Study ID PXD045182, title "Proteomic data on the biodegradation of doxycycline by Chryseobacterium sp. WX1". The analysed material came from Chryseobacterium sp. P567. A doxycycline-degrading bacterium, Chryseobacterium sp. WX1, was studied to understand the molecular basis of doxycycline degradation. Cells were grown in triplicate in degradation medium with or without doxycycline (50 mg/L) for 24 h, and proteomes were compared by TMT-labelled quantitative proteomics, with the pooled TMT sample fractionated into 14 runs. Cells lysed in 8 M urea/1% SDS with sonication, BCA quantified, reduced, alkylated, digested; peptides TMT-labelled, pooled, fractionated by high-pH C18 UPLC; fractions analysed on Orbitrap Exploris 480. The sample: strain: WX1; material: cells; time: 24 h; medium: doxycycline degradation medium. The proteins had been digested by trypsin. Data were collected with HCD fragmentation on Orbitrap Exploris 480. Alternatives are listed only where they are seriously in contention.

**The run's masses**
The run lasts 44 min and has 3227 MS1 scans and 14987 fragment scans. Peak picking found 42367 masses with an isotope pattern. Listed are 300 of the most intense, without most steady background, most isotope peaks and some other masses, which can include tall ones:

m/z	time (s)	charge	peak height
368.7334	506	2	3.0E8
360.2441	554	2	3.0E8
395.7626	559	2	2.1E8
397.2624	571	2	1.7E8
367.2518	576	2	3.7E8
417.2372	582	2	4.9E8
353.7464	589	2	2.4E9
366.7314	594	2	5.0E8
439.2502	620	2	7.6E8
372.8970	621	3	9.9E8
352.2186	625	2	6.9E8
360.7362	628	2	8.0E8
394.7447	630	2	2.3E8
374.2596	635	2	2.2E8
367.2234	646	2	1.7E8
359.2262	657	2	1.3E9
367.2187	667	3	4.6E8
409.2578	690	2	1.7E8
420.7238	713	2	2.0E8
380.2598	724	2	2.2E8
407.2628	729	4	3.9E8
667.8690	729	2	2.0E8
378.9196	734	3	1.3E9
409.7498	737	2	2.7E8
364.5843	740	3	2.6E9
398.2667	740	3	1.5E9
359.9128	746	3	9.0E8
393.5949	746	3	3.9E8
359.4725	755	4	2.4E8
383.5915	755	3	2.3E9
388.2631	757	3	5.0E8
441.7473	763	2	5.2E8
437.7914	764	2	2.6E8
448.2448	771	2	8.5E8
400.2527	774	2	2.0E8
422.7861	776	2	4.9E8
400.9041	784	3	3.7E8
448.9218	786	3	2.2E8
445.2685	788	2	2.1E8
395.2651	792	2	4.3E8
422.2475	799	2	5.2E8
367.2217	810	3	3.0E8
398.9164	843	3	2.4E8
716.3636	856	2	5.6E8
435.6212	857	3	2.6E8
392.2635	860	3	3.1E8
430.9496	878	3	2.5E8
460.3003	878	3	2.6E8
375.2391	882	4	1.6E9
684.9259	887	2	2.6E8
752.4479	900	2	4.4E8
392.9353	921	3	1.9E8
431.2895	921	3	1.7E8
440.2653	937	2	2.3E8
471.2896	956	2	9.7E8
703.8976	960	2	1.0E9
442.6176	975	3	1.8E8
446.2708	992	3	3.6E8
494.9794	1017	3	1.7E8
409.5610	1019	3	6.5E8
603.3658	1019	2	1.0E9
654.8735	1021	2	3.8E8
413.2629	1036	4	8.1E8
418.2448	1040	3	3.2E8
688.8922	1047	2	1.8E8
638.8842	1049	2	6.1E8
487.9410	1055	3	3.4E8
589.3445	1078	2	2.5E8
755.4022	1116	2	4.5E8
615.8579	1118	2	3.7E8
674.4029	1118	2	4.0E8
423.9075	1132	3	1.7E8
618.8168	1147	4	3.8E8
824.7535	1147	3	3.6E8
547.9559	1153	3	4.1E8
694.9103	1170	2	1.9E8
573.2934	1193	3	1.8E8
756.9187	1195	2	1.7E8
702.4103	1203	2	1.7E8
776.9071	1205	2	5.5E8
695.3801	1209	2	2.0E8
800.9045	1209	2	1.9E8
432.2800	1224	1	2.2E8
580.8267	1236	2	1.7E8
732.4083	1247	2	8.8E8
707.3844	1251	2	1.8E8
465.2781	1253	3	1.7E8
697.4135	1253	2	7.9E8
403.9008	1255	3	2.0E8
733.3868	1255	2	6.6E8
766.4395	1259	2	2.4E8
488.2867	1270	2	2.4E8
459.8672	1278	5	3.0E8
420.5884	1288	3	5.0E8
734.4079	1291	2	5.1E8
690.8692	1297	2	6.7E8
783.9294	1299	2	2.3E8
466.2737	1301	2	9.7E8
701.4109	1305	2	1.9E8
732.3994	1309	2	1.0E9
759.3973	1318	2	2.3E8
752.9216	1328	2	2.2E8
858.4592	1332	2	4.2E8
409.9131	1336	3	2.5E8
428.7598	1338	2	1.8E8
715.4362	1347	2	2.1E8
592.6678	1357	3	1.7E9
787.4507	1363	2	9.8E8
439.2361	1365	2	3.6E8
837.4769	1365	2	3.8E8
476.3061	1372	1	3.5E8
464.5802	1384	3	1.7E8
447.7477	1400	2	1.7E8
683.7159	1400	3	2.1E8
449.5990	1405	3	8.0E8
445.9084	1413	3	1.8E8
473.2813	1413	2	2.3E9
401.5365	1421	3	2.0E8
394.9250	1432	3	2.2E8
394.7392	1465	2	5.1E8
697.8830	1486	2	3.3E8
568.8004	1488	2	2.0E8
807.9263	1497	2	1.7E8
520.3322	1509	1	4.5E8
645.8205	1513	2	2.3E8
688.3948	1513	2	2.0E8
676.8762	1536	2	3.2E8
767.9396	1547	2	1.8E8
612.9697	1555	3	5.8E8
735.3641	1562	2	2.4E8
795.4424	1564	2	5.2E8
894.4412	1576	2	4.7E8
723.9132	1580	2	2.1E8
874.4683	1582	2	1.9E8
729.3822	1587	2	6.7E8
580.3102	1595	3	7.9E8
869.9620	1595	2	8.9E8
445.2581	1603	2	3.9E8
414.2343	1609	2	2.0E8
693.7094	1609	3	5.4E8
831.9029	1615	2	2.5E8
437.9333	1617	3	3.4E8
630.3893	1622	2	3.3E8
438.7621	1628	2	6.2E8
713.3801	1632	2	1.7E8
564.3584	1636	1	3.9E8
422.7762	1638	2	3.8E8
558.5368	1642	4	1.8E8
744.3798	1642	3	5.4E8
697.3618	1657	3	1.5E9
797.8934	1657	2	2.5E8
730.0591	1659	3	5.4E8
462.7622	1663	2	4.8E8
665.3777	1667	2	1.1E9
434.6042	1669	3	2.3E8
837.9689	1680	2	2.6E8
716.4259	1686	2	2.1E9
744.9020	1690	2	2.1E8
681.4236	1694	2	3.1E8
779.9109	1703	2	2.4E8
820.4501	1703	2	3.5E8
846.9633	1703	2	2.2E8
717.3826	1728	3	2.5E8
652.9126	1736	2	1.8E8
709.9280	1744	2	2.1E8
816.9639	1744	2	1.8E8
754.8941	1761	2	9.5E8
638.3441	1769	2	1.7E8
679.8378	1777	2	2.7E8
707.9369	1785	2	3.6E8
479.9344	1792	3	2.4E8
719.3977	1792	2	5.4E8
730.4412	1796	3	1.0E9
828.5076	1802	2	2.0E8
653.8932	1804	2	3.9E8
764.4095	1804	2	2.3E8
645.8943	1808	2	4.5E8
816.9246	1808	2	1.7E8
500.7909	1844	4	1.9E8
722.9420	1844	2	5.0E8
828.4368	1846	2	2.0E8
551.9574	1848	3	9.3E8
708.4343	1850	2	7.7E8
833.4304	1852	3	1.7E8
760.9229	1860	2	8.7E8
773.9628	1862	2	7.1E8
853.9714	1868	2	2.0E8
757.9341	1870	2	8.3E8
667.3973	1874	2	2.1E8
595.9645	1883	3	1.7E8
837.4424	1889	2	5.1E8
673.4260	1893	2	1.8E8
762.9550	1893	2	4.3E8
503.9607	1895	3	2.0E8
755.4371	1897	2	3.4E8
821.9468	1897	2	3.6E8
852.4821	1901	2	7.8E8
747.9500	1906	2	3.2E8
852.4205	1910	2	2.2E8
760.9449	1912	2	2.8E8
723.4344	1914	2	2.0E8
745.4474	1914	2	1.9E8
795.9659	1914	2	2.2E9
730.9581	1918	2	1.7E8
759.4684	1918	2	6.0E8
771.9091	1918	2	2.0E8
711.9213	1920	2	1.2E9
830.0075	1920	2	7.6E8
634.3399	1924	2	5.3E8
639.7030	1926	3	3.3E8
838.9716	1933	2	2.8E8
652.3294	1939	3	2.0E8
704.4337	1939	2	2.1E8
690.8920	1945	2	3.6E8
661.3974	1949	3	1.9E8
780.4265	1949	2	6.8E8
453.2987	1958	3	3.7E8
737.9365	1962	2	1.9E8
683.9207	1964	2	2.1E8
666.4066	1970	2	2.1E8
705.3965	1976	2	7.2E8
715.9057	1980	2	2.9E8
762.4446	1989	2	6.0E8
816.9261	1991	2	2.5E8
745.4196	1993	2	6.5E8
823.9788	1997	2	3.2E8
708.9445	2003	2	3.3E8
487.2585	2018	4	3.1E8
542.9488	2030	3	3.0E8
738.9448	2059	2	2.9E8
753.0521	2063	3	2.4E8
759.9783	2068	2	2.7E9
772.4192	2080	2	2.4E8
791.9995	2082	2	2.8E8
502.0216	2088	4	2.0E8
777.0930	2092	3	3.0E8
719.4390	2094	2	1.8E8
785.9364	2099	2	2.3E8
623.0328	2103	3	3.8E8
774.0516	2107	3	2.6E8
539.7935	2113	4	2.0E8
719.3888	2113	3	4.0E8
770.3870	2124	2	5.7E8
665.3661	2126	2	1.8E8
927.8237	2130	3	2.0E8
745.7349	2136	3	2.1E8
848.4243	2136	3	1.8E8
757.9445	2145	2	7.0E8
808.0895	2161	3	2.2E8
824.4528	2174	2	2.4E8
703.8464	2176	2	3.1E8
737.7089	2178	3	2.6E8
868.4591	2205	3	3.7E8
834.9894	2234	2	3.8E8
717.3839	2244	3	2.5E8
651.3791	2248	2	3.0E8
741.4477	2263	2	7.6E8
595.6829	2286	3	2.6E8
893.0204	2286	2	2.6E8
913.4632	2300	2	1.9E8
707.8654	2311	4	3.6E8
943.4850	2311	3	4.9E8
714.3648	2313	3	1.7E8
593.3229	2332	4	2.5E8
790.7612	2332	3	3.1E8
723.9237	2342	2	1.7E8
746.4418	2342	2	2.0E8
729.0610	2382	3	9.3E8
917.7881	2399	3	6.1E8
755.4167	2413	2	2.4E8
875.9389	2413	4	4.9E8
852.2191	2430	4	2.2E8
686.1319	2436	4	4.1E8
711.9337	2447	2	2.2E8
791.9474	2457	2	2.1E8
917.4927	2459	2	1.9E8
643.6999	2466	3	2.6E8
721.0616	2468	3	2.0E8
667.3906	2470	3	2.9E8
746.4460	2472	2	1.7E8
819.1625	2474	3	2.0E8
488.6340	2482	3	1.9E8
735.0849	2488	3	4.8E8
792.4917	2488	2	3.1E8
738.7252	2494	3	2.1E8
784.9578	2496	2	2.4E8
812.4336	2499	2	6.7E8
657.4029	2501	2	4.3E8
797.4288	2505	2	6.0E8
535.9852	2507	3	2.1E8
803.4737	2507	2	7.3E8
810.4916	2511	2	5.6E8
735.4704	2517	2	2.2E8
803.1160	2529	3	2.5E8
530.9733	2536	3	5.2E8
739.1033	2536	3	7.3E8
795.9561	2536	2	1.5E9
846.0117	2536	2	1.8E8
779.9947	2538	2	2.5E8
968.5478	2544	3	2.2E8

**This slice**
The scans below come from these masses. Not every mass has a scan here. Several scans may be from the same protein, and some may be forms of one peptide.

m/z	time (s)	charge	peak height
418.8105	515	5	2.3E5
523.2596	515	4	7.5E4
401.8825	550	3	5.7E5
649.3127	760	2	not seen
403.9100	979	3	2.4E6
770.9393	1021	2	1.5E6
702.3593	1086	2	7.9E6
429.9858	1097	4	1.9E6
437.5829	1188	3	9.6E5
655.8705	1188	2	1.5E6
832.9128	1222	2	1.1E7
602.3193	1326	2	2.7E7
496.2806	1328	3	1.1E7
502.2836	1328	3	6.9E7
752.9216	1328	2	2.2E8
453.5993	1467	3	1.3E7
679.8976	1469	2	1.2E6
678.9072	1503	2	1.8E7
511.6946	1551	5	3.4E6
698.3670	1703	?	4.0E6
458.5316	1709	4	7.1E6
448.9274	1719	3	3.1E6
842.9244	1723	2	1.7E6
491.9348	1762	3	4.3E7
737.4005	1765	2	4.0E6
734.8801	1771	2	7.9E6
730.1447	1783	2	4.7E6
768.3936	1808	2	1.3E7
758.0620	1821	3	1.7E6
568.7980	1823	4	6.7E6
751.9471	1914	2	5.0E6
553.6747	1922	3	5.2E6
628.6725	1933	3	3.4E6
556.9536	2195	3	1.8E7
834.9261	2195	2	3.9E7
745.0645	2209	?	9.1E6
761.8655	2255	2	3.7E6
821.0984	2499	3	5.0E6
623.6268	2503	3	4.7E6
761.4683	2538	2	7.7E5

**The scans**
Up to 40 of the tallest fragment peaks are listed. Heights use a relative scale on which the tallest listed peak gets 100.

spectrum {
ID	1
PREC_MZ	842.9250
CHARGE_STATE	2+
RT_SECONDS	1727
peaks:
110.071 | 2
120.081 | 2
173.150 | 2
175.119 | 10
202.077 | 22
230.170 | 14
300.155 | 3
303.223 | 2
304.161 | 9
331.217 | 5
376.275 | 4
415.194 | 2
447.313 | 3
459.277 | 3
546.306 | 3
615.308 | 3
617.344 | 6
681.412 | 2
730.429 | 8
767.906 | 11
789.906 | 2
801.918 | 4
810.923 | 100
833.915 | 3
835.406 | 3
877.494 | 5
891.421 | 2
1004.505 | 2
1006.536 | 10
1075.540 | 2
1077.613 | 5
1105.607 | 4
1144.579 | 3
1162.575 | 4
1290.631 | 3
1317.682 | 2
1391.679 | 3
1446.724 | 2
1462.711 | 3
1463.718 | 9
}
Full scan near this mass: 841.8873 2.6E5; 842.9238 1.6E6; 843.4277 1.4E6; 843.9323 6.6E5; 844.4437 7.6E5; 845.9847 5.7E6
Candidate: [TMT6plex]-TQSALFEVM[Oxidation]EER (0.99)
Peak identities: parent-CH4SO²⁺ (810.923), whole tag (230.170), b(7) (1006.536), y(1) (175.119), y(2) (304.161), b(5) (730.429), b(4) (617.344), b(1) (331.217), b(6) (877.494), a(8) (1077.613), b(8) (1105.607), y(10)-CH4SO (1162.575), parent-H2O²⁺ (833.915), b(2) (459.277), b(3) (546.306), y(11)-CH4SO (1290.631), y(5)-CH4SO (615.308), b(11)-CH4SO (1446.724), imm F (120.081), y(9)-CH4SO (1075.540), y(8)-CH4SO (1004.505), y(7)-CH4SO (891.421), b(10)-CH4SO (1317.682), y(3)-H2O (415.194), a(1) (303.223)

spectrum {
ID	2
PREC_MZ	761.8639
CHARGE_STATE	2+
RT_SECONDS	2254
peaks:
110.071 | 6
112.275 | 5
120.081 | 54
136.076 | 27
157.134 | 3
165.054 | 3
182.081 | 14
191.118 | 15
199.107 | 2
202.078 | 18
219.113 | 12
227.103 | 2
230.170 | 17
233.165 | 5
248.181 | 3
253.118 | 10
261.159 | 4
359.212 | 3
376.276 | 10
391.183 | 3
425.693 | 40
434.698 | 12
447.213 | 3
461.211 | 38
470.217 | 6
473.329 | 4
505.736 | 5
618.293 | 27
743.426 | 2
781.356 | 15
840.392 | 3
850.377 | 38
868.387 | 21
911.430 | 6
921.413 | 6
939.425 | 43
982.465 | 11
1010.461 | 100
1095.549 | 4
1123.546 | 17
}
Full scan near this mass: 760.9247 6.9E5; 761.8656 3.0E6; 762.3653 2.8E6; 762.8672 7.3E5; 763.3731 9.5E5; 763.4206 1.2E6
Candidate: [TMT6plex]-EGSDYSAAIFAY (0.99)
Peak identities: b(8) (1010.461), imm F (120.081), b(7) (939.425), b(6)-H2O (850.377), imm Y (136.076), b(4) (618.293), b(6) (868.387), whole tag (230.170), b(9) (1123.546), b(5) (781.356), internal FA-CO (191.118), y(1) (182.081), internal FA (219.113), a(8) (982.465), y(2) (253.118), a(7) (911.430), b(7)-H2O (921.413), internal IF-CO (233.165), internal IF (261.159), a(9) (1095.549), a(6) (840.392), b(1) (359.212)

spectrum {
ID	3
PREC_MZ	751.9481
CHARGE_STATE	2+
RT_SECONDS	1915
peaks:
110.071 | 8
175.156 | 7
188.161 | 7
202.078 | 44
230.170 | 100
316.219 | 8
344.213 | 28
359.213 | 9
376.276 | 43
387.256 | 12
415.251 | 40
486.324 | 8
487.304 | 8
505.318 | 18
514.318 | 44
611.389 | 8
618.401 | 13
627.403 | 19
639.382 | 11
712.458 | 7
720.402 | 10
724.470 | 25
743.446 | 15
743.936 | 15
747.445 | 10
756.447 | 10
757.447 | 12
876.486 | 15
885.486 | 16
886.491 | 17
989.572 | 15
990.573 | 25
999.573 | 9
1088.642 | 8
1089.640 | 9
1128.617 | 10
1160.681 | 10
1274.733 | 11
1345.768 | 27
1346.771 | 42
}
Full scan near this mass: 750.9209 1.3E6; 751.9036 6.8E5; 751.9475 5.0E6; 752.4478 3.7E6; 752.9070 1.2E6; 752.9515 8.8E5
Candidate: [TMT6plex]-NAVIEEIEK[TMT6plex] (0.99)
Peak identities: whole tag (230.170), b(3) (514.318), y(1) (376.276), b(2) (415.251), b(1) (344.213), b(4) (627.403), y(2) (505.318), b(6) isotope (886.491), b(6) (885.486), y(5) (876.486), y(6) (989.572), y(3) (618.401), a(2) (387.256), b(5) (756.447), y(4) (747.445), y(7) isotope (1089.640), y(7) (1088.642), y(2)-H2O (487.304), a(3) (486.324), a(1) (316.219)

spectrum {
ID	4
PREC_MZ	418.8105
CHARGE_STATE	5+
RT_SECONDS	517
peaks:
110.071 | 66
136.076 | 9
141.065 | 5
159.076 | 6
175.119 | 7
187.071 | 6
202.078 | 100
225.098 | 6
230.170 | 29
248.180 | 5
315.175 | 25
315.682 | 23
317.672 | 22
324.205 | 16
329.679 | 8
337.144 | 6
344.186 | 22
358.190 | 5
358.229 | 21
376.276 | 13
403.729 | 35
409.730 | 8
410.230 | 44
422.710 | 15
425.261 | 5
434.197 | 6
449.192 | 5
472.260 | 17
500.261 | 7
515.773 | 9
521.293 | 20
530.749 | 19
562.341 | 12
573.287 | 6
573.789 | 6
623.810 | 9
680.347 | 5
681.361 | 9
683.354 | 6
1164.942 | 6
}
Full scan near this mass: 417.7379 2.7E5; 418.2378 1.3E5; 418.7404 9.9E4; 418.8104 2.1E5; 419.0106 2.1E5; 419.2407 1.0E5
Candidate: [TMT6plex]-QYHGETDSHC[Carbamidomethyl]NRK[TMT6plex] (0.99)
Peak identities: imm H (110.071), y(4)²⁺ (403.729), whole tag (230.170), y(5)³⁺ (315.175), y(6)³⁺ (344.186), b(1) (358.229), b(2) (521.293), b(7)²⁺ (530.749), y(5)²⁺ (472.260), b(5)²⁺ (422.710), y(1) (376.276), y(6)²⁺ (515.773), imm Y (136.076), y(8)²⁺ (623.810), b(3)²⁺ (329.679), internal GE (187.071), y(7)²⁺ isotope (573.789), internal GE-CO (159.076), y(7)²⁺ (573.287), internal SH (225.098), b(4)²⁺ (358.190)

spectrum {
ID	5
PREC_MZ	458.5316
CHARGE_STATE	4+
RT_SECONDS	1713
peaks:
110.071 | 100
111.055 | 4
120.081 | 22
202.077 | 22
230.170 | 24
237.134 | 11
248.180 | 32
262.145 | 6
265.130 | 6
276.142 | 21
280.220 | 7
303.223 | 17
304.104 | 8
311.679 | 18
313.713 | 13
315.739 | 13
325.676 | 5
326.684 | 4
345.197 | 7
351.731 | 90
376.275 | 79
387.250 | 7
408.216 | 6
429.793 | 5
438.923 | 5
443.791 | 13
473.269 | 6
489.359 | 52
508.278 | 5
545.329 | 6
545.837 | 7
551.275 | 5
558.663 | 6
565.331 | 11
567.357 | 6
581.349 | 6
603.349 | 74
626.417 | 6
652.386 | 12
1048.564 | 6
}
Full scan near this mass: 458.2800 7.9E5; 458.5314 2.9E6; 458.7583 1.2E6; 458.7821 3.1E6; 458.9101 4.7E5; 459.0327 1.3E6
Candidate: [TMT6plex]-K[TMT6plex]N[Deamidated]ALFGDHLK[TMT6plex] (0.99)
Peak identities: imm H (110.071), b(2)²⁺ (351.731), y(1) (376.275), b(7)²⁺ (603.349), y(2) (489.359), whole tag (230.170), imm F (120.081), b(4)²⁺ (443.791), y(3)²⁺ (313.713), y(8)²⁺ (565.331), b(6)²⁺ (545.837), b(3)²⁺ (387.250), y(6)²⁺ (473.269), y(3) (626.417)

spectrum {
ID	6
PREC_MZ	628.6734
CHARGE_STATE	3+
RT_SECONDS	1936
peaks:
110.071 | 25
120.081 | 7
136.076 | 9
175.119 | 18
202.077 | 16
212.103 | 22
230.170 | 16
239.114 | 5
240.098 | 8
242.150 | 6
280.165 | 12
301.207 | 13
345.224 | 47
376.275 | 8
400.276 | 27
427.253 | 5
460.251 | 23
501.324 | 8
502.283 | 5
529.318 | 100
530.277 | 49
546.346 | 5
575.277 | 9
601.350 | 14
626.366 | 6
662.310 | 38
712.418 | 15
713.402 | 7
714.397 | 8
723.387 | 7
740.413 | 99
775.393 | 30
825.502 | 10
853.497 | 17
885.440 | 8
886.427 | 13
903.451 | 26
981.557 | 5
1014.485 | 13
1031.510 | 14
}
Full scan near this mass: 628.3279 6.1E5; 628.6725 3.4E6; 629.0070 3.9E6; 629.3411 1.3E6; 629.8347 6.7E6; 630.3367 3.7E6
Candidate: [TMT6plex]-AVEPNIQQLSDDGLR (0.99)
Peak identities: b(3) (529.318), b(5) (740.413), y(3) (345.224), y(6) (662.310), y(7) (775.393), b(2) (400.276), y(8) (903.451), y(4) (460.251), internal PN (212.103), y(1) (175.119), b(6) (853.497), whole tag (230.170), a(5) (712.418), y(9) (1031.510), b(1) (301.207), y(8)-NH3 (886.427), y(9)-NH3 (1014.485), a(6) (825.502), y(5) (575.277), a(3) (501.324), y(8)-H2O (885.440), b(5)-NH3 (723.387), internal IQ (242.150), b(4) (626.366), b(7) (981.557)

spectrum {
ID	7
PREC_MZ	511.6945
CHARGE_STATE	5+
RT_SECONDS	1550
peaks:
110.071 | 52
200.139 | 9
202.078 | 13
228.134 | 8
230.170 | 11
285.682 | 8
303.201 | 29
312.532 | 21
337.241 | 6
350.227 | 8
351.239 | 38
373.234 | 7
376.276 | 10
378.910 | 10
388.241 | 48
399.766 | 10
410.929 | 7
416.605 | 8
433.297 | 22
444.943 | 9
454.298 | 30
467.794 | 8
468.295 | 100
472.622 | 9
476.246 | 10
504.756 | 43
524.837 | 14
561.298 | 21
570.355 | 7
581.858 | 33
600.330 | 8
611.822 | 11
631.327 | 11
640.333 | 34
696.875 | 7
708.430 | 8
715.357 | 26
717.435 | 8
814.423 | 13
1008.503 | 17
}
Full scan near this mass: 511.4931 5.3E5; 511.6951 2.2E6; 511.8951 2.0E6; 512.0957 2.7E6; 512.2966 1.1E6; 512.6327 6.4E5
Candidate: [TMT6plex]-NK[TMT6plex]PHLNIGTIGHEDHGK[TMT6plex] (0.75); or something unlisted (0.25)
Peak identities: b(4)²⁺ (468.295), imm H (110.071), b(6)³⁺ (388.241), y(7)²⁺ (504.756), b(2)²⁺ (351.239), y(10)²⁺ (640.333), b(6)²⁺ (581.858), y(2) (433.297), y(8)²⁺ (561.298), b(4)³⁺ (312.532), y(7) (1008.503), b(5)²⁺ (524.837), y(5) (814.423), y(10)-H2O²⁺ (631.327), whole tag (230.170), y(9)²⁺ (611.822), y(1) (376.276), b(3)²⁺ (399.766), y(6)²⁺ (476.246), internal LN-CO (200.139), b(8)³⁺ (444.943), internal LN (228.134), b(5)³⁺ (350.227), y(3)²⁺ (285.682), b(9)²⁺ (717.435), b(9)-H2O²⁺ (708.430), y(3) (570.355), y(11)²⁺ (696.875)

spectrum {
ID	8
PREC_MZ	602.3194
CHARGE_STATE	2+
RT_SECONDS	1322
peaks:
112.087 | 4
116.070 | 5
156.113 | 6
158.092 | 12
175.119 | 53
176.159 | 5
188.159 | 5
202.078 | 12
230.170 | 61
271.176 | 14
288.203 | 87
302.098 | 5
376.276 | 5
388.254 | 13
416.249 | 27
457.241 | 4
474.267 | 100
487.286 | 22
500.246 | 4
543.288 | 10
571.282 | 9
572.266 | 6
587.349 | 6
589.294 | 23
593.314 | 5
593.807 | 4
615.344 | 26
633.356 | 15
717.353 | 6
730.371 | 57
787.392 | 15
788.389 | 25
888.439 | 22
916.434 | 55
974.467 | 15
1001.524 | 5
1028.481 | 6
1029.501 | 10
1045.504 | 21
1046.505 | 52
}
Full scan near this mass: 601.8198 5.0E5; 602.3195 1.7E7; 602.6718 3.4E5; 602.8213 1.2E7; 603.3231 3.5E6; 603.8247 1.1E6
Candidate: [TMT6plex]-WAQN[Deamidated]GEIR (0.99)
Peak identities: y(4) (474.267), y(2) (288.203), whole tag (230.170), b(4) (730.371), b(6) (916.434), y(1) (175.119), b(1) (416.249), b(3) (615.344), y(7) (788.389), y(5) (589.294), a(6) (888.439), b(2) (487.286), b(5) (787.392), y(2)-NH3 (271.176), a(1) (388.254), y(1)-NH3 (158.092), y(5)-H2O (571.282), y(6) (717.353), y(5)-NH3 (572.266), a(3) (587.349), parent-H2O²⁺ (593.314), internal N[Deamidated]GE (302.098), y(4)-NH3 (457.241), parent-NH3²⁺ (593.807), imm R-NH3 (112.087)

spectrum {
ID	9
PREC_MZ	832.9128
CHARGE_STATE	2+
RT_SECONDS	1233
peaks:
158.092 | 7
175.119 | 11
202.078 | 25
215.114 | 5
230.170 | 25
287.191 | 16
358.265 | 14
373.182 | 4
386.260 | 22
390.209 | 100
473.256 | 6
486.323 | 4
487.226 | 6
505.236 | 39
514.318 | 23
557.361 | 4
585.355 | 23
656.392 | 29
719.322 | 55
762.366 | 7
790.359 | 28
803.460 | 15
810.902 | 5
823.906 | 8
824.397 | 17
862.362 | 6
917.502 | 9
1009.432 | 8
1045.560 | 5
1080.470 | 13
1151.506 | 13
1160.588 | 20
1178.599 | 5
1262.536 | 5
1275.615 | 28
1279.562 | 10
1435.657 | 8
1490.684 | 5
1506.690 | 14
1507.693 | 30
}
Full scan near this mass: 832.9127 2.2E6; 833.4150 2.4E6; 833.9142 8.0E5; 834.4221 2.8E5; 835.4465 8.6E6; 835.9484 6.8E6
Candidate: [TMT6plex]-GVQAAFNQDN[Deamidated]GTGR (0.99)
Peak identities: y(4) (390.209), y(5) (505.236), b(5) (656.392), b(10) (1275.615), whole tag (230.170), b(4) (585.355), b(3) (514.318), b(2) (386.260), b(9) (1160.588), parent-NH3²⁺ (824.397), b(1) (287.191), b(6) (803.460), a(2) (358.265), y(11) (1151.506), y(10) (1080.470), y(1) (175.119), y(12) (1279.562), b(7) (917.502), y(9) (1009.432), parent-H2O²⁺ (823.906), y(1)-NH3 (158.092), y(8) (862.362), y(5)-H2O (487.226), y(2)-NH3 (215.114), y(12)-NH3 (1262.536), b(8) (1045.560), a(3) (486.323), a(4) (557.361), y(4)-NH3 (373.182)

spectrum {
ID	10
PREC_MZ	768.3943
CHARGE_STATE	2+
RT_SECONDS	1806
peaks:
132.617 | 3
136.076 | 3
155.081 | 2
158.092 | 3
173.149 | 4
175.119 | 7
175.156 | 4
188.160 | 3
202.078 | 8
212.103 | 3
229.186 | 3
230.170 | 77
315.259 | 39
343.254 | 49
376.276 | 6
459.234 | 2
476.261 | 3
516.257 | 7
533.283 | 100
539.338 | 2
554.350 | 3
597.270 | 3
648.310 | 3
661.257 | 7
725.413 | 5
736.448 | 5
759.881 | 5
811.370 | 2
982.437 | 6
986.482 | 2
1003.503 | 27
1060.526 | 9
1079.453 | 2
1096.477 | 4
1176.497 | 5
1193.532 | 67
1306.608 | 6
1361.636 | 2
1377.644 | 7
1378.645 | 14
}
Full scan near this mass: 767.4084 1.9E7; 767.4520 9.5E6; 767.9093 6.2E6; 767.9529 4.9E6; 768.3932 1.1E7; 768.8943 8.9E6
Candidate: [TMT6plex]-LPNGNYDGPFGR (0.99)
Peak identities: y(5) (533.283), whole tag (230.170), y(11) (1193.532), b(1) (343.254), a(1) (315.259), b(7) (1003.503), b(8) (1060.526), y(1) (175.119), internal PNGNYD (661.257), y(5)-NH3 (516.257), y(9) (982.437), b(5) (725.413), y(11)-NH3 (1176.497), parent-NH3²⁺ (759.881), y(10) (1096.477), y(11)²⁺ (597.270), y(6) (648.310), internal PN (212.103), b(3) (554.350), y(1)-NH3 (158.092), imm Y (136.076), y(4) (476.261), b(7)-NH3 (986.482), y(4)-NH3 (459.234), y(7) (811.370), internal GP (155.081), y(10)-NH3 (1079.453)

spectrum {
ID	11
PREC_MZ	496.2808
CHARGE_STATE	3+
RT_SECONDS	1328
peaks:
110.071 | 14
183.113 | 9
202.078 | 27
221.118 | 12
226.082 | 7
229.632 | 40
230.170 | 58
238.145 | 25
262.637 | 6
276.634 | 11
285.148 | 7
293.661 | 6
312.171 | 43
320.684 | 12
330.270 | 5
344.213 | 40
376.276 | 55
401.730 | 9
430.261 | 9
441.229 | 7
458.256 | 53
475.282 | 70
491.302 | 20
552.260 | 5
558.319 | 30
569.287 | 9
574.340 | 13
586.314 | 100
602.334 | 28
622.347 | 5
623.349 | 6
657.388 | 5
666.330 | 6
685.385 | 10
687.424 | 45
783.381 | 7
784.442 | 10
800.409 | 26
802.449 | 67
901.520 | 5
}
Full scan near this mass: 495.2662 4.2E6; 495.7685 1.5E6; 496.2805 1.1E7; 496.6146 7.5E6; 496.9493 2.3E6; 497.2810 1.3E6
Candidate: [TMT6plex]-NNQVDLT[Dehydrated]DK[TMT6plex] (0.90)
Peak identities: b(3) (586.314), y(5) (802.449), whole tag (230.170), y(1) (376.276), b(2) (458.256), y(4) (687.424), b(1) (344.213), a(3) (558.319), b(5) (800.409), y(2) (491.302), y(3) (574.340), b(4) (685.385), y(5)-H2O (784.442), a(2) (430.261), y(5)²⁺ (401.730), b(3)-NH3 (569.287), b(5)-NH3 (783.381), b(2)-NH3 (441.229), y(6) (901.520), a(4) (657.388)

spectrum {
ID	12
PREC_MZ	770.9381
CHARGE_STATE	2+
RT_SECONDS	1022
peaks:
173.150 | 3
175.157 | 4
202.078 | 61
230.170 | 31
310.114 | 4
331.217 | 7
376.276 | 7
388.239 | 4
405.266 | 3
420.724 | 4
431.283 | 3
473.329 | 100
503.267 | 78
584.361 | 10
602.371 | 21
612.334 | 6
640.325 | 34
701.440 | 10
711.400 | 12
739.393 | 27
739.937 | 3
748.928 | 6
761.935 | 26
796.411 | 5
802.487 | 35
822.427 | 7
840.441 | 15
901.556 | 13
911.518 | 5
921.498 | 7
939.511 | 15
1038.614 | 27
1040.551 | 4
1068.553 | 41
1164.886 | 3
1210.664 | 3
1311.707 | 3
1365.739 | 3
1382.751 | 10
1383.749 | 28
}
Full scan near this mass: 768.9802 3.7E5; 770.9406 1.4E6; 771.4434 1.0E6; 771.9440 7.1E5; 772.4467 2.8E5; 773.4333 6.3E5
Candidate: [TMT6plex]-TGDHVTVEPK[TMT6plex] (0.99)
Peak identities: y(2) (473.329), b(3) (503.267), b(8) (1068.553), y(5) (802.487), b(4) (640.325), whole tag (230.170), b(5) (739.393), y(7) (1038.614), parent-H2O²⁺ (761.935), y(3) (602.371), b(7) (939.511), b(6) (840.441), y(6) (901.556), a(5) (711.400), y(4) (701.440), y(3)-H2O (584.361), b(1) (331.217), b(7)-H2O (921.498), y(1) (376.276), b(6)-H2O (822.427), a(4) (612.334), a(7) (911.518), a(8) (1040.551), b(2) (388.239), internal GDH (310.114), b(6)²⁺ (420.724), y(9) (1210.664)

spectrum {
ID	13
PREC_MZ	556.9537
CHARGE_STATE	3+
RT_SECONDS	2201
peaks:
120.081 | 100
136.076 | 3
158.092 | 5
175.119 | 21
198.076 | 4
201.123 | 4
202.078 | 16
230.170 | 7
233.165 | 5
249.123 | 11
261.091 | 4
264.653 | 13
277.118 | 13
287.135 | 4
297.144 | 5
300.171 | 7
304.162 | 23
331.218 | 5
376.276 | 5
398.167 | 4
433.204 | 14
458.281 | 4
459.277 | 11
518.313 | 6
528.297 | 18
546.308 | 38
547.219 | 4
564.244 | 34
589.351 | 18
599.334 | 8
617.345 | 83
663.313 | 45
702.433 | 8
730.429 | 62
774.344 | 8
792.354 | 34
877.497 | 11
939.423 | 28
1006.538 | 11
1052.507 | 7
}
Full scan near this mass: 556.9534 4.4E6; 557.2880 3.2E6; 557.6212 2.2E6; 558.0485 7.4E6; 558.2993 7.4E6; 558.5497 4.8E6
Against scan 1, the neutral mass is about 16.00 Da lighter. The peaks in common include that scan's b(2), b(3), b(4), b(5), b(6), b(7), y(1) and y(2).
Candidate: [TMT6plex]-TQSALFEVMEER (0.99)
Peak identities: imm F (120.081), b(4) (617.345), b(5) (730.429), y(5) (663.313), b(3) (546.308), y(6) (792.354), y(4) (564.244), y(7) (939.423), y(2) (304.162), y(1) (175.119), a(4) (589.351), b(3)-H2O (528.297), y(3) (433.204), internal FE (277.118), b(2) (459.277), internal FE-CO (249.123), b(7) (1006.538), b(6) (877.497), a(5) (702.433), y(6)-H2O (774.344), b(4)-H2O (599.334), whole tag (230.170), y(8) (1052.507), a(3) (518.313), y(1)-NH3 (158.092), b(1) (331.218), y(2)-NH3 (287.135), internal ME (261.091), y(4)-NH3 (547.219)

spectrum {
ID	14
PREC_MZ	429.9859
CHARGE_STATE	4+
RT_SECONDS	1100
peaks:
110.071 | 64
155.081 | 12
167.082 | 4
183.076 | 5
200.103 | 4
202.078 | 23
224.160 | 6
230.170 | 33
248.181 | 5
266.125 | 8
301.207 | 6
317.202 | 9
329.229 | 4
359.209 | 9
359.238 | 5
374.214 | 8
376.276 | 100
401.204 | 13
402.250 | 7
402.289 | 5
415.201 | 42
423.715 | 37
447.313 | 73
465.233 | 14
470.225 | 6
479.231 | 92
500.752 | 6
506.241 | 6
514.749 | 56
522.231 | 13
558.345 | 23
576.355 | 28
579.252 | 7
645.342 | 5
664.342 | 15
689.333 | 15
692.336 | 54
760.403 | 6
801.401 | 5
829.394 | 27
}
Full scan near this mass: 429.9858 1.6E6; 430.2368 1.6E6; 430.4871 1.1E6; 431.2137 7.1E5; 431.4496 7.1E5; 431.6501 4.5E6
Candidate: RYSDGLHQAIEAK[TMT6plex] (0.99)
Peak identities: y(1) (376.276), b(8)²⁺ (479.231), y(2) (447.313), imm H (110.071), b(9)²⁺ (514.749), b(6) (692.336), b(7)²⁺ (415.201), whole tag (230.170), y(3) (576.355), b(7) (829.394), y(3)-H2O (558.345), a(6) (664.342), b(4) (522.231), internal HQ (266.125), b(5) (579.252), y(2)²⁺ (224.160), b(8)-H2O²⁺ (470.225), b(9)-NH3²⁺ (506.241), a(7) (801.401), internal QA (200.103)

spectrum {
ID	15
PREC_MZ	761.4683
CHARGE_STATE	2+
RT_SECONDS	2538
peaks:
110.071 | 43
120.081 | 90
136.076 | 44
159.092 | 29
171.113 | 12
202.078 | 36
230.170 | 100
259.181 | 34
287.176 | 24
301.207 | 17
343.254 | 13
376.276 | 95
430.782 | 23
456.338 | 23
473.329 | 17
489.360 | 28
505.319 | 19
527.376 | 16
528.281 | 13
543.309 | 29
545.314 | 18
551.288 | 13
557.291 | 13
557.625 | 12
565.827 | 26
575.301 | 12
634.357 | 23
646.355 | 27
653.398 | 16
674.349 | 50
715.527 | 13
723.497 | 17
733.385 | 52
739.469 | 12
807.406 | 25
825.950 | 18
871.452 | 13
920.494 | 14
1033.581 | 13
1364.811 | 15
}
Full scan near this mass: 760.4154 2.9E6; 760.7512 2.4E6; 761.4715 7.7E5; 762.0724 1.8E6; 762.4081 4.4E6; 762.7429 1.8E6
Candidate: [TMT6plex]-SIDFDLLIK[TMT6plex] (0.75); or something unlisted (0.25)
Peak identities: whole tag (230.170), y(1) (376.276), imm F (120.081), y(2) (489.360), b(5) (807.406), b(3) (545.314), b(6) (920.494), y(4) (715.527), b(7) (1033.581)

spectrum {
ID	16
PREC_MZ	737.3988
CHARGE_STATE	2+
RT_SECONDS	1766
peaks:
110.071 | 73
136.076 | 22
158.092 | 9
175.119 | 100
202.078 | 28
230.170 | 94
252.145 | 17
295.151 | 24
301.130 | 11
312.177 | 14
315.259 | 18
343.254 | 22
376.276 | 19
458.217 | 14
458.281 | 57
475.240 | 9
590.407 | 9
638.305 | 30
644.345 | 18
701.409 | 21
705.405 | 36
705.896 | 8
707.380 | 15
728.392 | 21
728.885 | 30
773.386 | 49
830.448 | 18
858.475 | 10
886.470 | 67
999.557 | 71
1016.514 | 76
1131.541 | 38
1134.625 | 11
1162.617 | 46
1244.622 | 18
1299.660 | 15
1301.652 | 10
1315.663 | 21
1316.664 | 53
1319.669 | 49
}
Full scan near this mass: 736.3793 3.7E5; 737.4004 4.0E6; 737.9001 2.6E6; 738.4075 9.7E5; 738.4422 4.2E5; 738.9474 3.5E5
Candidate: [TMT6plex]-LDGEELLYHR (0.99)
Peak identities: y(1) (175.119), whole tag (230.170), y(8) (1016.514), imm H (110.071), b(7) (999.557), b(6) (886.470), b(2) (458.281), b(5) (773.386), b(8) (1162.617), y(9) (1131.541), parent-NH3²⁺ (728.885), y(2)-NH3 (295.151), imm Y (136.076), b(1) (343.254), y(5) (701.409), parent-H2O²⁺ (728.392), a(1) (315.259), b(4) (644.345), y(6) (830.448), y(3)-NH3 (458.217), y(2) (312.177), internal YH (301.130), a(8) (1134.625), a(6) (858.475), y(1)-NH3 (158.092), y(3) (475.240)

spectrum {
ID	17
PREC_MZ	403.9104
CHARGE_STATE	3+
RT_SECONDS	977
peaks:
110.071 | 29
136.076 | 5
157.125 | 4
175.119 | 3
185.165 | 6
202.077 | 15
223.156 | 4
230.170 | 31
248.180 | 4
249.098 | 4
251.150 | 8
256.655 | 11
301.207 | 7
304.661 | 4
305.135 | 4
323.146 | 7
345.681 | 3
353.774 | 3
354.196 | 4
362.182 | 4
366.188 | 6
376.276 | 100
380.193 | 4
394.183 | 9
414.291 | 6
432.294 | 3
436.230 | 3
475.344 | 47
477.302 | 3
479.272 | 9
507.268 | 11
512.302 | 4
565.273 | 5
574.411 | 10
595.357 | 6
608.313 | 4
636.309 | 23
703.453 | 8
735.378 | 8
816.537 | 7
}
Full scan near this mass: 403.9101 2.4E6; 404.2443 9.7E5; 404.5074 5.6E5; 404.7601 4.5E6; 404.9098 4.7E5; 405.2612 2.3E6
Candidate: AGQHLEVVK[TMT6plex] (0.99)
Peak identities: y(1) (376.276), y(2) (475.344), whole tag (230.170), imm H (110.071), b(6) (636.309), b(5) (507.268), y(3) (574.411), a(5) (479.272), b(4) (394.183), b(7) (735.378), y(4) (703.453), internal HL (251.150), internal GQH (323.146), y(5) (816.537), a(4) (366.188), internal HLE (380.193), internal HLE-H2O (362.182), a(6) (608.313), internal HL-CO (223.156), internal GQHL (436.230), y(6)²⁺ (477.302)

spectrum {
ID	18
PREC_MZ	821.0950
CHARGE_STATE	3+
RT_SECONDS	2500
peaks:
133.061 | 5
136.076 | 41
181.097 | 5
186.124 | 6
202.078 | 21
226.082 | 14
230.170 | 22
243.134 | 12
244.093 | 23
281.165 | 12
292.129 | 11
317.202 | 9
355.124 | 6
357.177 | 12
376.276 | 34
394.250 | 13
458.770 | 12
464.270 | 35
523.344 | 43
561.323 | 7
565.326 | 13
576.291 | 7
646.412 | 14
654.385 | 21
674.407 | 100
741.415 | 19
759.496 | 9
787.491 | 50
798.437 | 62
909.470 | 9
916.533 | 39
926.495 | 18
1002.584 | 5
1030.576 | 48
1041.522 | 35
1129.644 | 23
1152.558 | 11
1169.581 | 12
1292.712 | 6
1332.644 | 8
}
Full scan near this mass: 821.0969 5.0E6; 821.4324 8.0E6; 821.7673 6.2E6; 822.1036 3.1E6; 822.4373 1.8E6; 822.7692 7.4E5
Candidate: [TMT6plex]-SFPIIENVYQN[Deamidated]QGSMFK[TMT6plex] (0.90)
Peak identities: b(4) (674.407), y(5) (798.437), b(5) (787.491), b(7) (1030.576), y(2) (523.344), imm Y (136.076), b(6) (916.533), y(7) (1041.522), b(2) (464.270), y(1) (376.276), b(8) (1129.644), internal EN (244.093), whole tag (230.170), y(3) (654.385), y(4) (741.415), y(6) (926.495), a(4) (646.412), internal EN-H2O (226.082), internal IEN (357.177), y(8) (1169.581), internal IE (243.134), y(8)-NH3 (1152.558), internal YQ (292.129), y(6)-NH3 (909.470), b(1) (317.202), a(5) (759.496), y(9) (1332.644), b(3) (561.323), y(8)-H2O²⁺ (576.291), b(9) (1292.712), a(7) (1002.584)

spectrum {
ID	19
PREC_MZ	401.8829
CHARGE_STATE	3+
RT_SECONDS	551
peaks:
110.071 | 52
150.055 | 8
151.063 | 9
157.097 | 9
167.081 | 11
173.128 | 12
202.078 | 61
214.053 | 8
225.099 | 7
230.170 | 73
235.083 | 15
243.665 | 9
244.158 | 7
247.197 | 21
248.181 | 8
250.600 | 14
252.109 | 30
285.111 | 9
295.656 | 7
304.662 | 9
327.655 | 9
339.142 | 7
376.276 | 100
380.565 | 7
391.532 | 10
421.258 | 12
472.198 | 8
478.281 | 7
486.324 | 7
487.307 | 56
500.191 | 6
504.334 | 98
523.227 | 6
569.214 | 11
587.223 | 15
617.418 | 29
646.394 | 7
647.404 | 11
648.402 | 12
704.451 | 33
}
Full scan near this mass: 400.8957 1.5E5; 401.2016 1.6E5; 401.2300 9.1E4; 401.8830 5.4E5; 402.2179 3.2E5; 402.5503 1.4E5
Candidate: TM[Oxidation]NHSIQK[TMT6plex] (0.99)
Peak identities: y(1) (376.276), y(2) (504.334), whole tag (230.170), y(2)-NH3 (487.307), imm H (110.071), y(4) (704.451), internal NH (252.109), y(3) (617.418), b(5) (587.223), b(4)²⁺ (250.600), y(5)²⁺ (421.258), b(5)-H2O (569.214), b(5)-H2O²⁺ (285.111), a(4) (472.198), y(2)-H2O (486.324), y(2)-NH3²⁺ (244.158), y(6)²⁺ (478.281), internal NHS (339.142), internal HS (225.099), b(4) (500.191), b(5)-CH4SO (523.227)

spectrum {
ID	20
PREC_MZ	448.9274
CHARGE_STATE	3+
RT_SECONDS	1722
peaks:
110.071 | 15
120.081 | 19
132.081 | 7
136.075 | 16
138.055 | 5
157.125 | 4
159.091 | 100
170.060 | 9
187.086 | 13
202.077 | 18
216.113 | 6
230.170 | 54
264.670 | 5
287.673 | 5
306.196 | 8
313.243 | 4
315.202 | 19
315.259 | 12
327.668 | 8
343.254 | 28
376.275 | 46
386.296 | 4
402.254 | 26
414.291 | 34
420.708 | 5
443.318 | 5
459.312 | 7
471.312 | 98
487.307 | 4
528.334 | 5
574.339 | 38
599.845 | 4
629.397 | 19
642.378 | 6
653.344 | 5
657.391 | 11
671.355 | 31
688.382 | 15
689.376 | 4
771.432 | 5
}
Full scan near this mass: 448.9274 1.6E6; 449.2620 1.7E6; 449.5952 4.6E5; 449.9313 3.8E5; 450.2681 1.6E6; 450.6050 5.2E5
Candidate: unidentified

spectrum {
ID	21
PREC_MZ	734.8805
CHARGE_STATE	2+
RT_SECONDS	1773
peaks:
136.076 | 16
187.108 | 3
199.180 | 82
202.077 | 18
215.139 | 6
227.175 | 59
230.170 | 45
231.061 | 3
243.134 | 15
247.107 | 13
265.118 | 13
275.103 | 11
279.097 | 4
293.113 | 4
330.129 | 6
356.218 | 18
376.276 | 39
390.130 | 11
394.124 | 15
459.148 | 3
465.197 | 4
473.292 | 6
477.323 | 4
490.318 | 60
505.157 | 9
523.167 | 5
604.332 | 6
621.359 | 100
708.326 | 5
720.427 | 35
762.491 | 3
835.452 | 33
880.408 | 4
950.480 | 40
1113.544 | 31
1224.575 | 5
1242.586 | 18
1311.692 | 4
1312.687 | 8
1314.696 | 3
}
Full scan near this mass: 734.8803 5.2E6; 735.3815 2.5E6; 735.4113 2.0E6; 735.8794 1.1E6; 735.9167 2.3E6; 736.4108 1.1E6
Candidate: LLEYDDVMNK[TMT6plex] (0.99)
Peak identities: y(3) (621.359), a(2) (199.180), y(2) (490.318), b(2) (227.175), whole tag (230.170), y(6) (950.480), y(1) (376.276), y(4) (720.427), y(5) (835.452), y(7) (1113.544), b(3) (356.218), y(8) (1242.586), imm Y (136.076), internal YDD (394.124), internal LE (243.134), internal EY-CO (265.118), internal EY-H2O (275.103), y(3)-NH3 (604.332), internal DDV (330.129), y(2)-NH3 (473.292), internal LE-CO (215.139), y(8)-H2O (1224.575), internal EYDD (523.167), internal YD (279.097), internal EY (293.113), internal DD (231.061)

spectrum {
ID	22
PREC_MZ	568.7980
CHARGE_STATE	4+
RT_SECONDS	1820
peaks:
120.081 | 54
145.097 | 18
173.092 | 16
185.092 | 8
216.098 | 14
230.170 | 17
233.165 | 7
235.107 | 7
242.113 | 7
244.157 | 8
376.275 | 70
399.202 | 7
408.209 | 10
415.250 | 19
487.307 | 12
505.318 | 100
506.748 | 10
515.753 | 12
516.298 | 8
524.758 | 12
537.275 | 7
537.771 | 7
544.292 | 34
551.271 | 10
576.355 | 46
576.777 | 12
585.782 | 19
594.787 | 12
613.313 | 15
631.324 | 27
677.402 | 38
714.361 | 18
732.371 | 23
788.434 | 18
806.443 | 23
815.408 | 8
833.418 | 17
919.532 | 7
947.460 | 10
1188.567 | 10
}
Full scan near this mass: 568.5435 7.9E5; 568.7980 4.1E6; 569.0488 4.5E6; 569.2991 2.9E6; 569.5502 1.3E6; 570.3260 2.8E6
Candidate: [TMT6plex]-ANESTTNTASFIETAEK[TMT6plex] (0.99)
Peak identities: y(2) (505.318), y(1) (376.275), imm F (120.081), y(3) (576.355), y(4) (677.402), b(3) (544.292), b(4) (631.324), y(5) (806.443), b(5) (732.371), b(2) (415.250), y(5)-H2O (788.434), internal TA-CO (145.097), b(5)-H2O (714.361), b(6) (833.418), whole tag (230.170), internal TA (173.092), b(4)-H2O (613.313), internal TN (216.098), y(2)-H2O (487.307), b(10)-H2O (1188.567), b(7) (947.460), b(6)-H2O (815.408), y(2)-H2O²⁺ (244.157), a(3) (516.298), y(6) (919.532), internal SF (235.107)

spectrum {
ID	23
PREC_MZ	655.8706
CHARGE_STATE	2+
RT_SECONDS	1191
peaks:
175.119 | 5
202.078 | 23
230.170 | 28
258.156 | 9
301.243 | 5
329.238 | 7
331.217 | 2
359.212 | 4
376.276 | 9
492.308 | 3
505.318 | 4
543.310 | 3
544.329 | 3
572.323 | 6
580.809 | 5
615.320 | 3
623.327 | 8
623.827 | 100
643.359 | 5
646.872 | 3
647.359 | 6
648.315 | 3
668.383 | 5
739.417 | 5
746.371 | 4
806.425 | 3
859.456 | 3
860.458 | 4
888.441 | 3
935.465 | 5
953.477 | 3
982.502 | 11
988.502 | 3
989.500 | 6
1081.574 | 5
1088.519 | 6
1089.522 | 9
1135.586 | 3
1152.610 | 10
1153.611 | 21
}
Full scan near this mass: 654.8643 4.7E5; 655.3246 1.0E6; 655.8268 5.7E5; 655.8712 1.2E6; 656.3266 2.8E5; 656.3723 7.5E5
Candidate: [TMT6plex]-VNEAYEK[TMT6plex] (0.98)
Peak identities: whole tag (230.170), y(6) (982.502), y(1) (376.276), b(1) (329.238), parent-NH3²⁺ (647.359), b(3) (572.323), a(1) (301.243), b(6) (935.465), b(4) (643.359), y(3) (668.383), y(4) (739.417), y(2) (505.318), b(5) (806.425), a(3) (544.329)

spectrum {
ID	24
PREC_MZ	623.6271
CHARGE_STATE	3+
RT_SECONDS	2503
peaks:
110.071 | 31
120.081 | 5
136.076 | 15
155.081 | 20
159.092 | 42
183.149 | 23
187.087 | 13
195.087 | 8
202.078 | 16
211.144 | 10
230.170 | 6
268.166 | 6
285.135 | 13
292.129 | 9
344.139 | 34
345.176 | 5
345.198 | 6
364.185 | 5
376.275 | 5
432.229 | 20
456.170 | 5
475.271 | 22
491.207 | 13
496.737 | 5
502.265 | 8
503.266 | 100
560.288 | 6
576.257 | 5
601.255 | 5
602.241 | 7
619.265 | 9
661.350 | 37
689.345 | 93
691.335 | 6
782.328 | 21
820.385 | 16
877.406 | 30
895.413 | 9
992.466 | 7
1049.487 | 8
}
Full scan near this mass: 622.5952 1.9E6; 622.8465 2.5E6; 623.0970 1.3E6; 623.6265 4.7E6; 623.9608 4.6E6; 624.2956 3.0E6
Candidate: [TMT6plex]-DSAWMGPLYQFHGM (0.99)
Peak identities: b(3) (503.266), b(4) (689.345), imm W (159.092), a(4) (661.350), y(3) (344.139), imm H (110.071), b(6) (877.406), internal PL-CO (183.149), a(3) (475.271), y(6) (782.328), b(2) (432.229), internal GP (155.081), b(5) (820.385), imm Y (136.076), y(4) (491.207), internal FH (285.135), internal PL (211.144), internal YQ (292.129), y(7) (895.413), y(5) (619.265), y(9) (1049.487), internal HG (195.087), internal PLYQ (502.265), y(8) (992.466), y(5)-NH3 (602.241), b(1) (345.198), internal GPL (268.166), whole tag (230.170), y(8)²⁺ (496.737), imm F (120.081), internal YQFH (576.257)

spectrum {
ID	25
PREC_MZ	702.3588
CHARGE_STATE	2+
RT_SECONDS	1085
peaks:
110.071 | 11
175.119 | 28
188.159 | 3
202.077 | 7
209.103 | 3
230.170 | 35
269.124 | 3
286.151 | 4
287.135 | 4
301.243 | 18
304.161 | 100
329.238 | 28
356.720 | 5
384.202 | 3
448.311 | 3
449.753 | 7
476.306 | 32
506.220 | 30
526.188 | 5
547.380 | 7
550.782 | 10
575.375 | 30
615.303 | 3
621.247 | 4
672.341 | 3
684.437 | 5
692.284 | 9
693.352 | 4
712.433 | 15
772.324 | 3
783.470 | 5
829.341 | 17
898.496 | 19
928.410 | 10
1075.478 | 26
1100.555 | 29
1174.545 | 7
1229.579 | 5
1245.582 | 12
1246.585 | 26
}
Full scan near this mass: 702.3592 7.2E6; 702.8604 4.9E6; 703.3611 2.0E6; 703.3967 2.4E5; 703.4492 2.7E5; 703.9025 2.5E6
Candidate: [TMT6plex]-VFVHADSDER (0.99)
Peak identities: y(2) (304.161), whole tag (230.170), b(2) (476.306), b(3) (575.375), y(4) (506.220), b(8) (1100.555), y(1) (175.119), b(1) (329.238), y(9) (1075.478), b(6) (898.496), a(1) (301.243), y(7) (829.341), b(4) (712.433), imm H (110.071), b(8)²⁺ (550.782), y(8) (928.410), y(6) (692.284), a(3) (547.380), b(6)²⁺ (449.753), b(5) (783.470), a(4) (684.437), y(2)-NH3 (287.135), parent-H2O²⁺ (693.352), y(5) (621.247), y(2)-H2O (286.151), internal FVH (384.202), a(2) (448.311), internal HA (209.103), b(9)²⁺ (615.303)

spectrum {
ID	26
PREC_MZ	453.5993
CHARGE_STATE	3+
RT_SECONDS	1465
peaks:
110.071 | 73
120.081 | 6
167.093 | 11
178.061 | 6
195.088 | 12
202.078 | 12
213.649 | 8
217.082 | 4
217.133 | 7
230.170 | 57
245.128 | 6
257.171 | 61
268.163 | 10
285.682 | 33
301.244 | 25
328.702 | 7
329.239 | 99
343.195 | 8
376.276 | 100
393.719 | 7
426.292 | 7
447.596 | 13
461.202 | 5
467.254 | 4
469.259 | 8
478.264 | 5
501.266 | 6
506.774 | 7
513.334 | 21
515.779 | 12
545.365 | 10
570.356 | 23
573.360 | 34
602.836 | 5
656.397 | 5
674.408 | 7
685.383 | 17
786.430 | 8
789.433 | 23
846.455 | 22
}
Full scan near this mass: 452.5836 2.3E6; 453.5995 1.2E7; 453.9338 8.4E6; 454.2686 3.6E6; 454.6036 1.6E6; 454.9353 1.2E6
Candidate: [TMT6plex]-VPFTDGHK[TMT6plex] (0.99)
Peak identities: y(1) (376.276), b(1) (329.239), imm H (110.071), y(2)²⁺ (257.171), whole tag (230.170), b(3) (573.360), y(3)²⁺ (285.682), a(1) (301.244), b(5) (789.433), y(3) (570.356), b(6) (846.455), y(2) (513.334), y(4) (685.383), parent-H2O³⁺ (447.596), internal GH (195.088), y(7)²⁺ (515.779), internal GH-CO (167.093), a(3) (545.365), y(4)²⁺ (343.195), y(5) (786.430), y(7)-H2O²⁺ (506.774), b(2) (426.292), internal PF-CO (217.133), y(5)²⁺ (393.719), b(4) (674.408), imm F (120.081), internal PF (245.128), b(4)-H2O (656.397), internal PFTD (461.202), y(6)²⁺ (467.254), internal TD (217.082)

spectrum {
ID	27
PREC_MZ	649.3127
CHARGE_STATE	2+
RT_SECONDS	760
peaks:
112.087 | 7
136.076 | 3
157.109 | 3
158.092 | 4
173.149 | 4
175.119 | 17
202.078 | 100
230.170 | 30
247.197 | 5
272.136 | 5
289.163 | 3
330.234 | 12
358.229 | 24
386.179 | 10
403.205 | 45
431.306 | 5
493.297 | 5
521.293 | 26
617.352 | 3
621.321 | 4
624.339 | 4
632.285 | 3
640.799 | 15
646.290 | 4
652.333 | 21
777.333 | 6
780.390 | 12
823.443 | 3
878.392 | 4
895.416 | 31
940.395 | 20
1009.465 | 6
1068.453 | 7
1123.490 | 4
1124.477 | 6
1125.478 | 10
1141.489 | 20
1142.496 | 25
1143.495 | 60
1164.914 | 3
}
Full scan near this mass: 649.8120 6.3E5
Candidate: [TMT6plex]-QYMQDNNR (0.99)
Peak identities: y(3) (403.205), b(5) (895.416), whole tag (230.170), b(2) (521.293), b(1) (358.229), b(3) (652.333), y(7) (940.395), y(1) (175.119), parent-NH3²⁺ (640.799), a(1) (330.234), b(4) (780.390), y(3)-NH3 (386.179), imm R-NH3 (112.087), b(6) (1009.465), y(6) (777.333), a(2) (493.297), y(2)-NH3 (272.136), y(1)-NH3 (158.092), y(5) (646.290), a(3) (624.339), b(5)-NH3 (878.392), imm Y (136.076), y(1)-H2O (157.109), y(2) (289.163)

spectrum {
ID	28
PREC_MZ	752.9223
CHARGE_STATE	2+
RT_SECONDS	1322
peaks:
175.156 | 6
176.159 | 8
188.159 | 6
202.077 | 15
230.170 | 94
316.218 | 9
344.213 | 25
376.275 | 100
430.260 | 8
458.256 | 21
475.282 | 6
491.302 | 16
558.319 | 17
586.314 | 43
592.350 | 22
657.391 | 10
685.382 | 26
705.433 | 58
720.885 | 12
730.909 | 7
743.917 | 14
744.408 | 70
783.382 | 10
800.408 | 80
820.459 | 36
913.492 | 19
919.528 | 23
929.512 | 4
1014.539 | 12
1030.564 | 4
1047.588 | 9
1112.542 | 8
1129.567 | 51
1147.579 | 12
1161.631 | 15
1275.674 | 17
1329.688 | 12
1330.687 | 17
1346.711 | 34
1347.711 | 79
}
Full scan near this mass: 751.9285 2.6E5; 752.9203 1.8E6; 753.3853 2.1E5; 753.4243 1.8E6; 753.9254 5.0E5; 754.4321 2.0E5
Against scan 11, the neutral mass is about 18.01 Da heavier. Recurring here: scan 11's b(1), b(2), b(3), b(4), b(5), y(1) and y(2). Moved by the same mass: scan 11's y(3) to 592.350, y(4) to 705.433, y(5) to 820.459, y(6) to 919.528.
Candidate: [TMT6plex]-NNQVDLTDK[TMT6plex] (0.99)
Peak identities: y(1) (376.275), whole tag (230.170), b(5) (800.408), parent-NH3²⁺ (744.408), y(4) (705.433), b(8) (1129.567), b(3) (586.314), y(5) (820.459), b(4) (685.382), b(1) (344.213), y(6) (919.528), y(3) (592.350), b(2) (458.256), b(6) (913.492), a(3) (558.319), y(2) (491.302), y(8) (1161.631), parent-H2O²⁺ (743.917), b(7) (1014.539), b(5)-NH3 (783.382), a(4) (657.391), y(7) (1047.588), a(1) (316.218), b(8)-NH3 (1112.542), a(2) (430.260), y(7)-NH3 (1030.564)

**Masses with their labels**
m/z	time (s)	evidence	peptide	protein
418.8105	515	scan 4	[TMT6plex]-QYHGETDSHC[Carbamidomethyl]NRK[TMT6plex]	tpiA
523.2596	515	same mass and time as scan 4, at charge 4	[TMT6plex]-QYHGETDSHC[Carbamidomethyl]NRK[TMT6plex]	tpiA
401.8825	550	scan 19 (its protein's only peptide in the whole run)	TM[Oxidation]NHSIQK[TMT6plex]	NADP oxidoreductase (A0A0N0IVH4) (rests on one peptide)
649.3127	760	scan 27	[TMT6plex]-QYMQDNNR	secA
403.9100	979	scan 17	AGQHLEVVK[TMT6plex]	tpiA
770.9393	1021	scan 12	[TMT6plex]-TGDHVTVEPK[TMT6plex]	Uridine kinase (A0A411DI94)
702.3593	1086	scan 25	[TMT6plex]-VFVHADSDER	Uridine kinase (A0A411DI94)
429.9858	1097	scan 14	RYSDGLHQAIEAK[TMT6plex]	secA
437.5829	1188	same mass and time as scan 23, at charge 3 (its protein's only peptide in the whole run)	[TMT6plex]-VNEAYEK[TMT6plex]	DNA recombination protein RmuC (A0A411DNS2) (rests on one peptide)
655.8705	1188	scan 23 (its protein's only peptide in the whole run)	[TMT6plex]-VNEAYEK[TMT6plex]	DNA recombination protein RmuC (A0A411DNS2) (rests on one peptide)
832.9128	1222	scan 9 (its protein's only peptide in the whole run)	[TMT6plex]-GVQAAFNQDN[Deamidated]GTGR	Carboxypeptidase Q (A0A0N1KT01) (rests on one peptide)
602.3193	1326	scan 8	[TMT6plex]-WAQN[Deamidated]GEIR	secA
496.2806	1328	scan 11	[TMT6plex]-NNQVDLT[Dehydrated]DK[TMT6plex]	secA
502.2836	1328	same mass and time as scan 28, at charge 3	[TMT6plex]-NNQVDLTDK[TMT6plex]	secA
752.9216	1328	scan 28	[TMT6plex]-NNQVDLTDK[TMT6plex]	secA
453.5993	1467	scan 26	[TMT6plex]-VPFTDGHK[TMT6plex]	secA
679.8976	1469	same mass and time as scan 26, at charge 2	[TMT6plex]-VPFTDGHK[TMT6plex]	secA
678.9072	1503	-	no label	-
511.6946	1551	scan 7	[TMT6plex]-NK[TMT6plex]PHLNIGTIGHEDHGK[TMT6plex] (uncertain)	-
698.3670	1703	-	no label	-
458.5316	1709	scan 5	[TMT6plex]-K[TMT6plex]N[Deamidated]ALFGDHLK[TMT6plex]	secA
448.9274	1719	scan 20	no label	-
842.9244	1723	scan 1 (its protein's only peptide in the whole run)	[TMT6plex]-TQSALFEVM[Oxidation]EER	MoxR family ATPase (A0A411DNA2) (rests on one peptide)
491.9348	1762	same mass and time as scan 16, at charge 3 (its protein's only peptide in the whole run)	[TMT6plex]-LDGEELLYHR	hutG (rests on one peptide)
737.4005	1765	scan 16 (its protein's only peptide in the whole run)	[TMT6plex]-LDGEELLYHR	hutG (rests on one peptide)
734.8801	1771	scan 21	LLEYDDVMNK[TMT6plex]	secA
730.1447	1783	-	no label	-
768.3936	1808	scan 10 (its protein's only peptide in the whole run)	[TMT6plex]-LPNGNYDGPFGR	Uncharacterized protein (A0A411DSL0) (rests on one peptide)
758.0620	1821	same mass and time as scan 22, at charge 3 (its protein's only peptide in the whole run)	[TMT6plex]-ANESTTNTASFIETAEK[TMT6plex]	Uncharacterized protein (A0A411DNS8) (rests on one peptide)
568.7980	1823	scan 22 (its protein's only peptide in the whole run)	[TMT6plex]-ANESTTNTASFIETAEK[TMT6plex]	Uncharacterized protein (A0A411DNS8) (rests on one peptide)
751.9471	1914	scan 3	[TMT6plex]-NAVIEEIEK[TMT6plex]	secA
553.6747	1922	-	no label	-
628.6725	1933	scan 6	[TMT6plex]-AVEPNIQQLSDDGLR	secA
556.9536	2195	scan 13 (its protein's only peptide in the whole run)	[TMT6plex]-TQSALFEVMEER	MoxR family ATPase (A0A411DNA2) (rests on one peptide)
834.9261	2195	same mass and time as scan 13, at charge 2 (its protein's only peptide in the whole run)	[TMT6plex]-TQSALFEVMEER	MoxR family ATPase (A0A411DNA2) (rests on one peptide)
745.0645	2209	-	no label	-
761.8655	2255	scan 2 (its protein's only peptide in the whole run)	[TMT6plex]-EGSDYSAAIFAY	Aspartokinase (A0A1Z3W3C3) (rests on one peptide)
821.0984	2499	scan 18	[TMT6plex]-SFPIIENVYQN[Deamidated]QGSMFK[TMT6plex]	secA
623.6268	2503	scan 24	[TMT6plex]-DSAWMGPLYQFHGM	secA
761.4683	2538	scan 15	[TMT6plex]-SIDFDLLIK[TMT6plex] (uncertain)	Uridine kinase (A0A411DI94), if the peptide is right

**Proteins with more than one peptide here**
- Scans 3, 5, 6, 8, 11, 14, 18, 21, 24, 26, 27 and 28: 11 peptides of Protein translocase subunit SecA (secA, A0A411DSH7, Chryseobacterium indologenes). These scans cover residues 32-46, 123-130, 230-243, 402-409, 426-434, 530-542, 618-626, 798-807, 817-826, 903-919 and 923-930 of its 1024 residues.
- Scans 4 and 17: 2 peptides of Triosephosphate isomerase (tpiA, A0A411DQL2, Chryseobacterium indologenes). These scans cover residues 101-113 and 137-145 of its 252 residues.
- Scans 12 and 25: 2 peptides of Uridine kinase (EU348_02560, A0A411DI94, Chryseobacterium indologenes). These scans cover residues 92-101 and 125-134 of its 204 residues. Scan 15 may belong here too.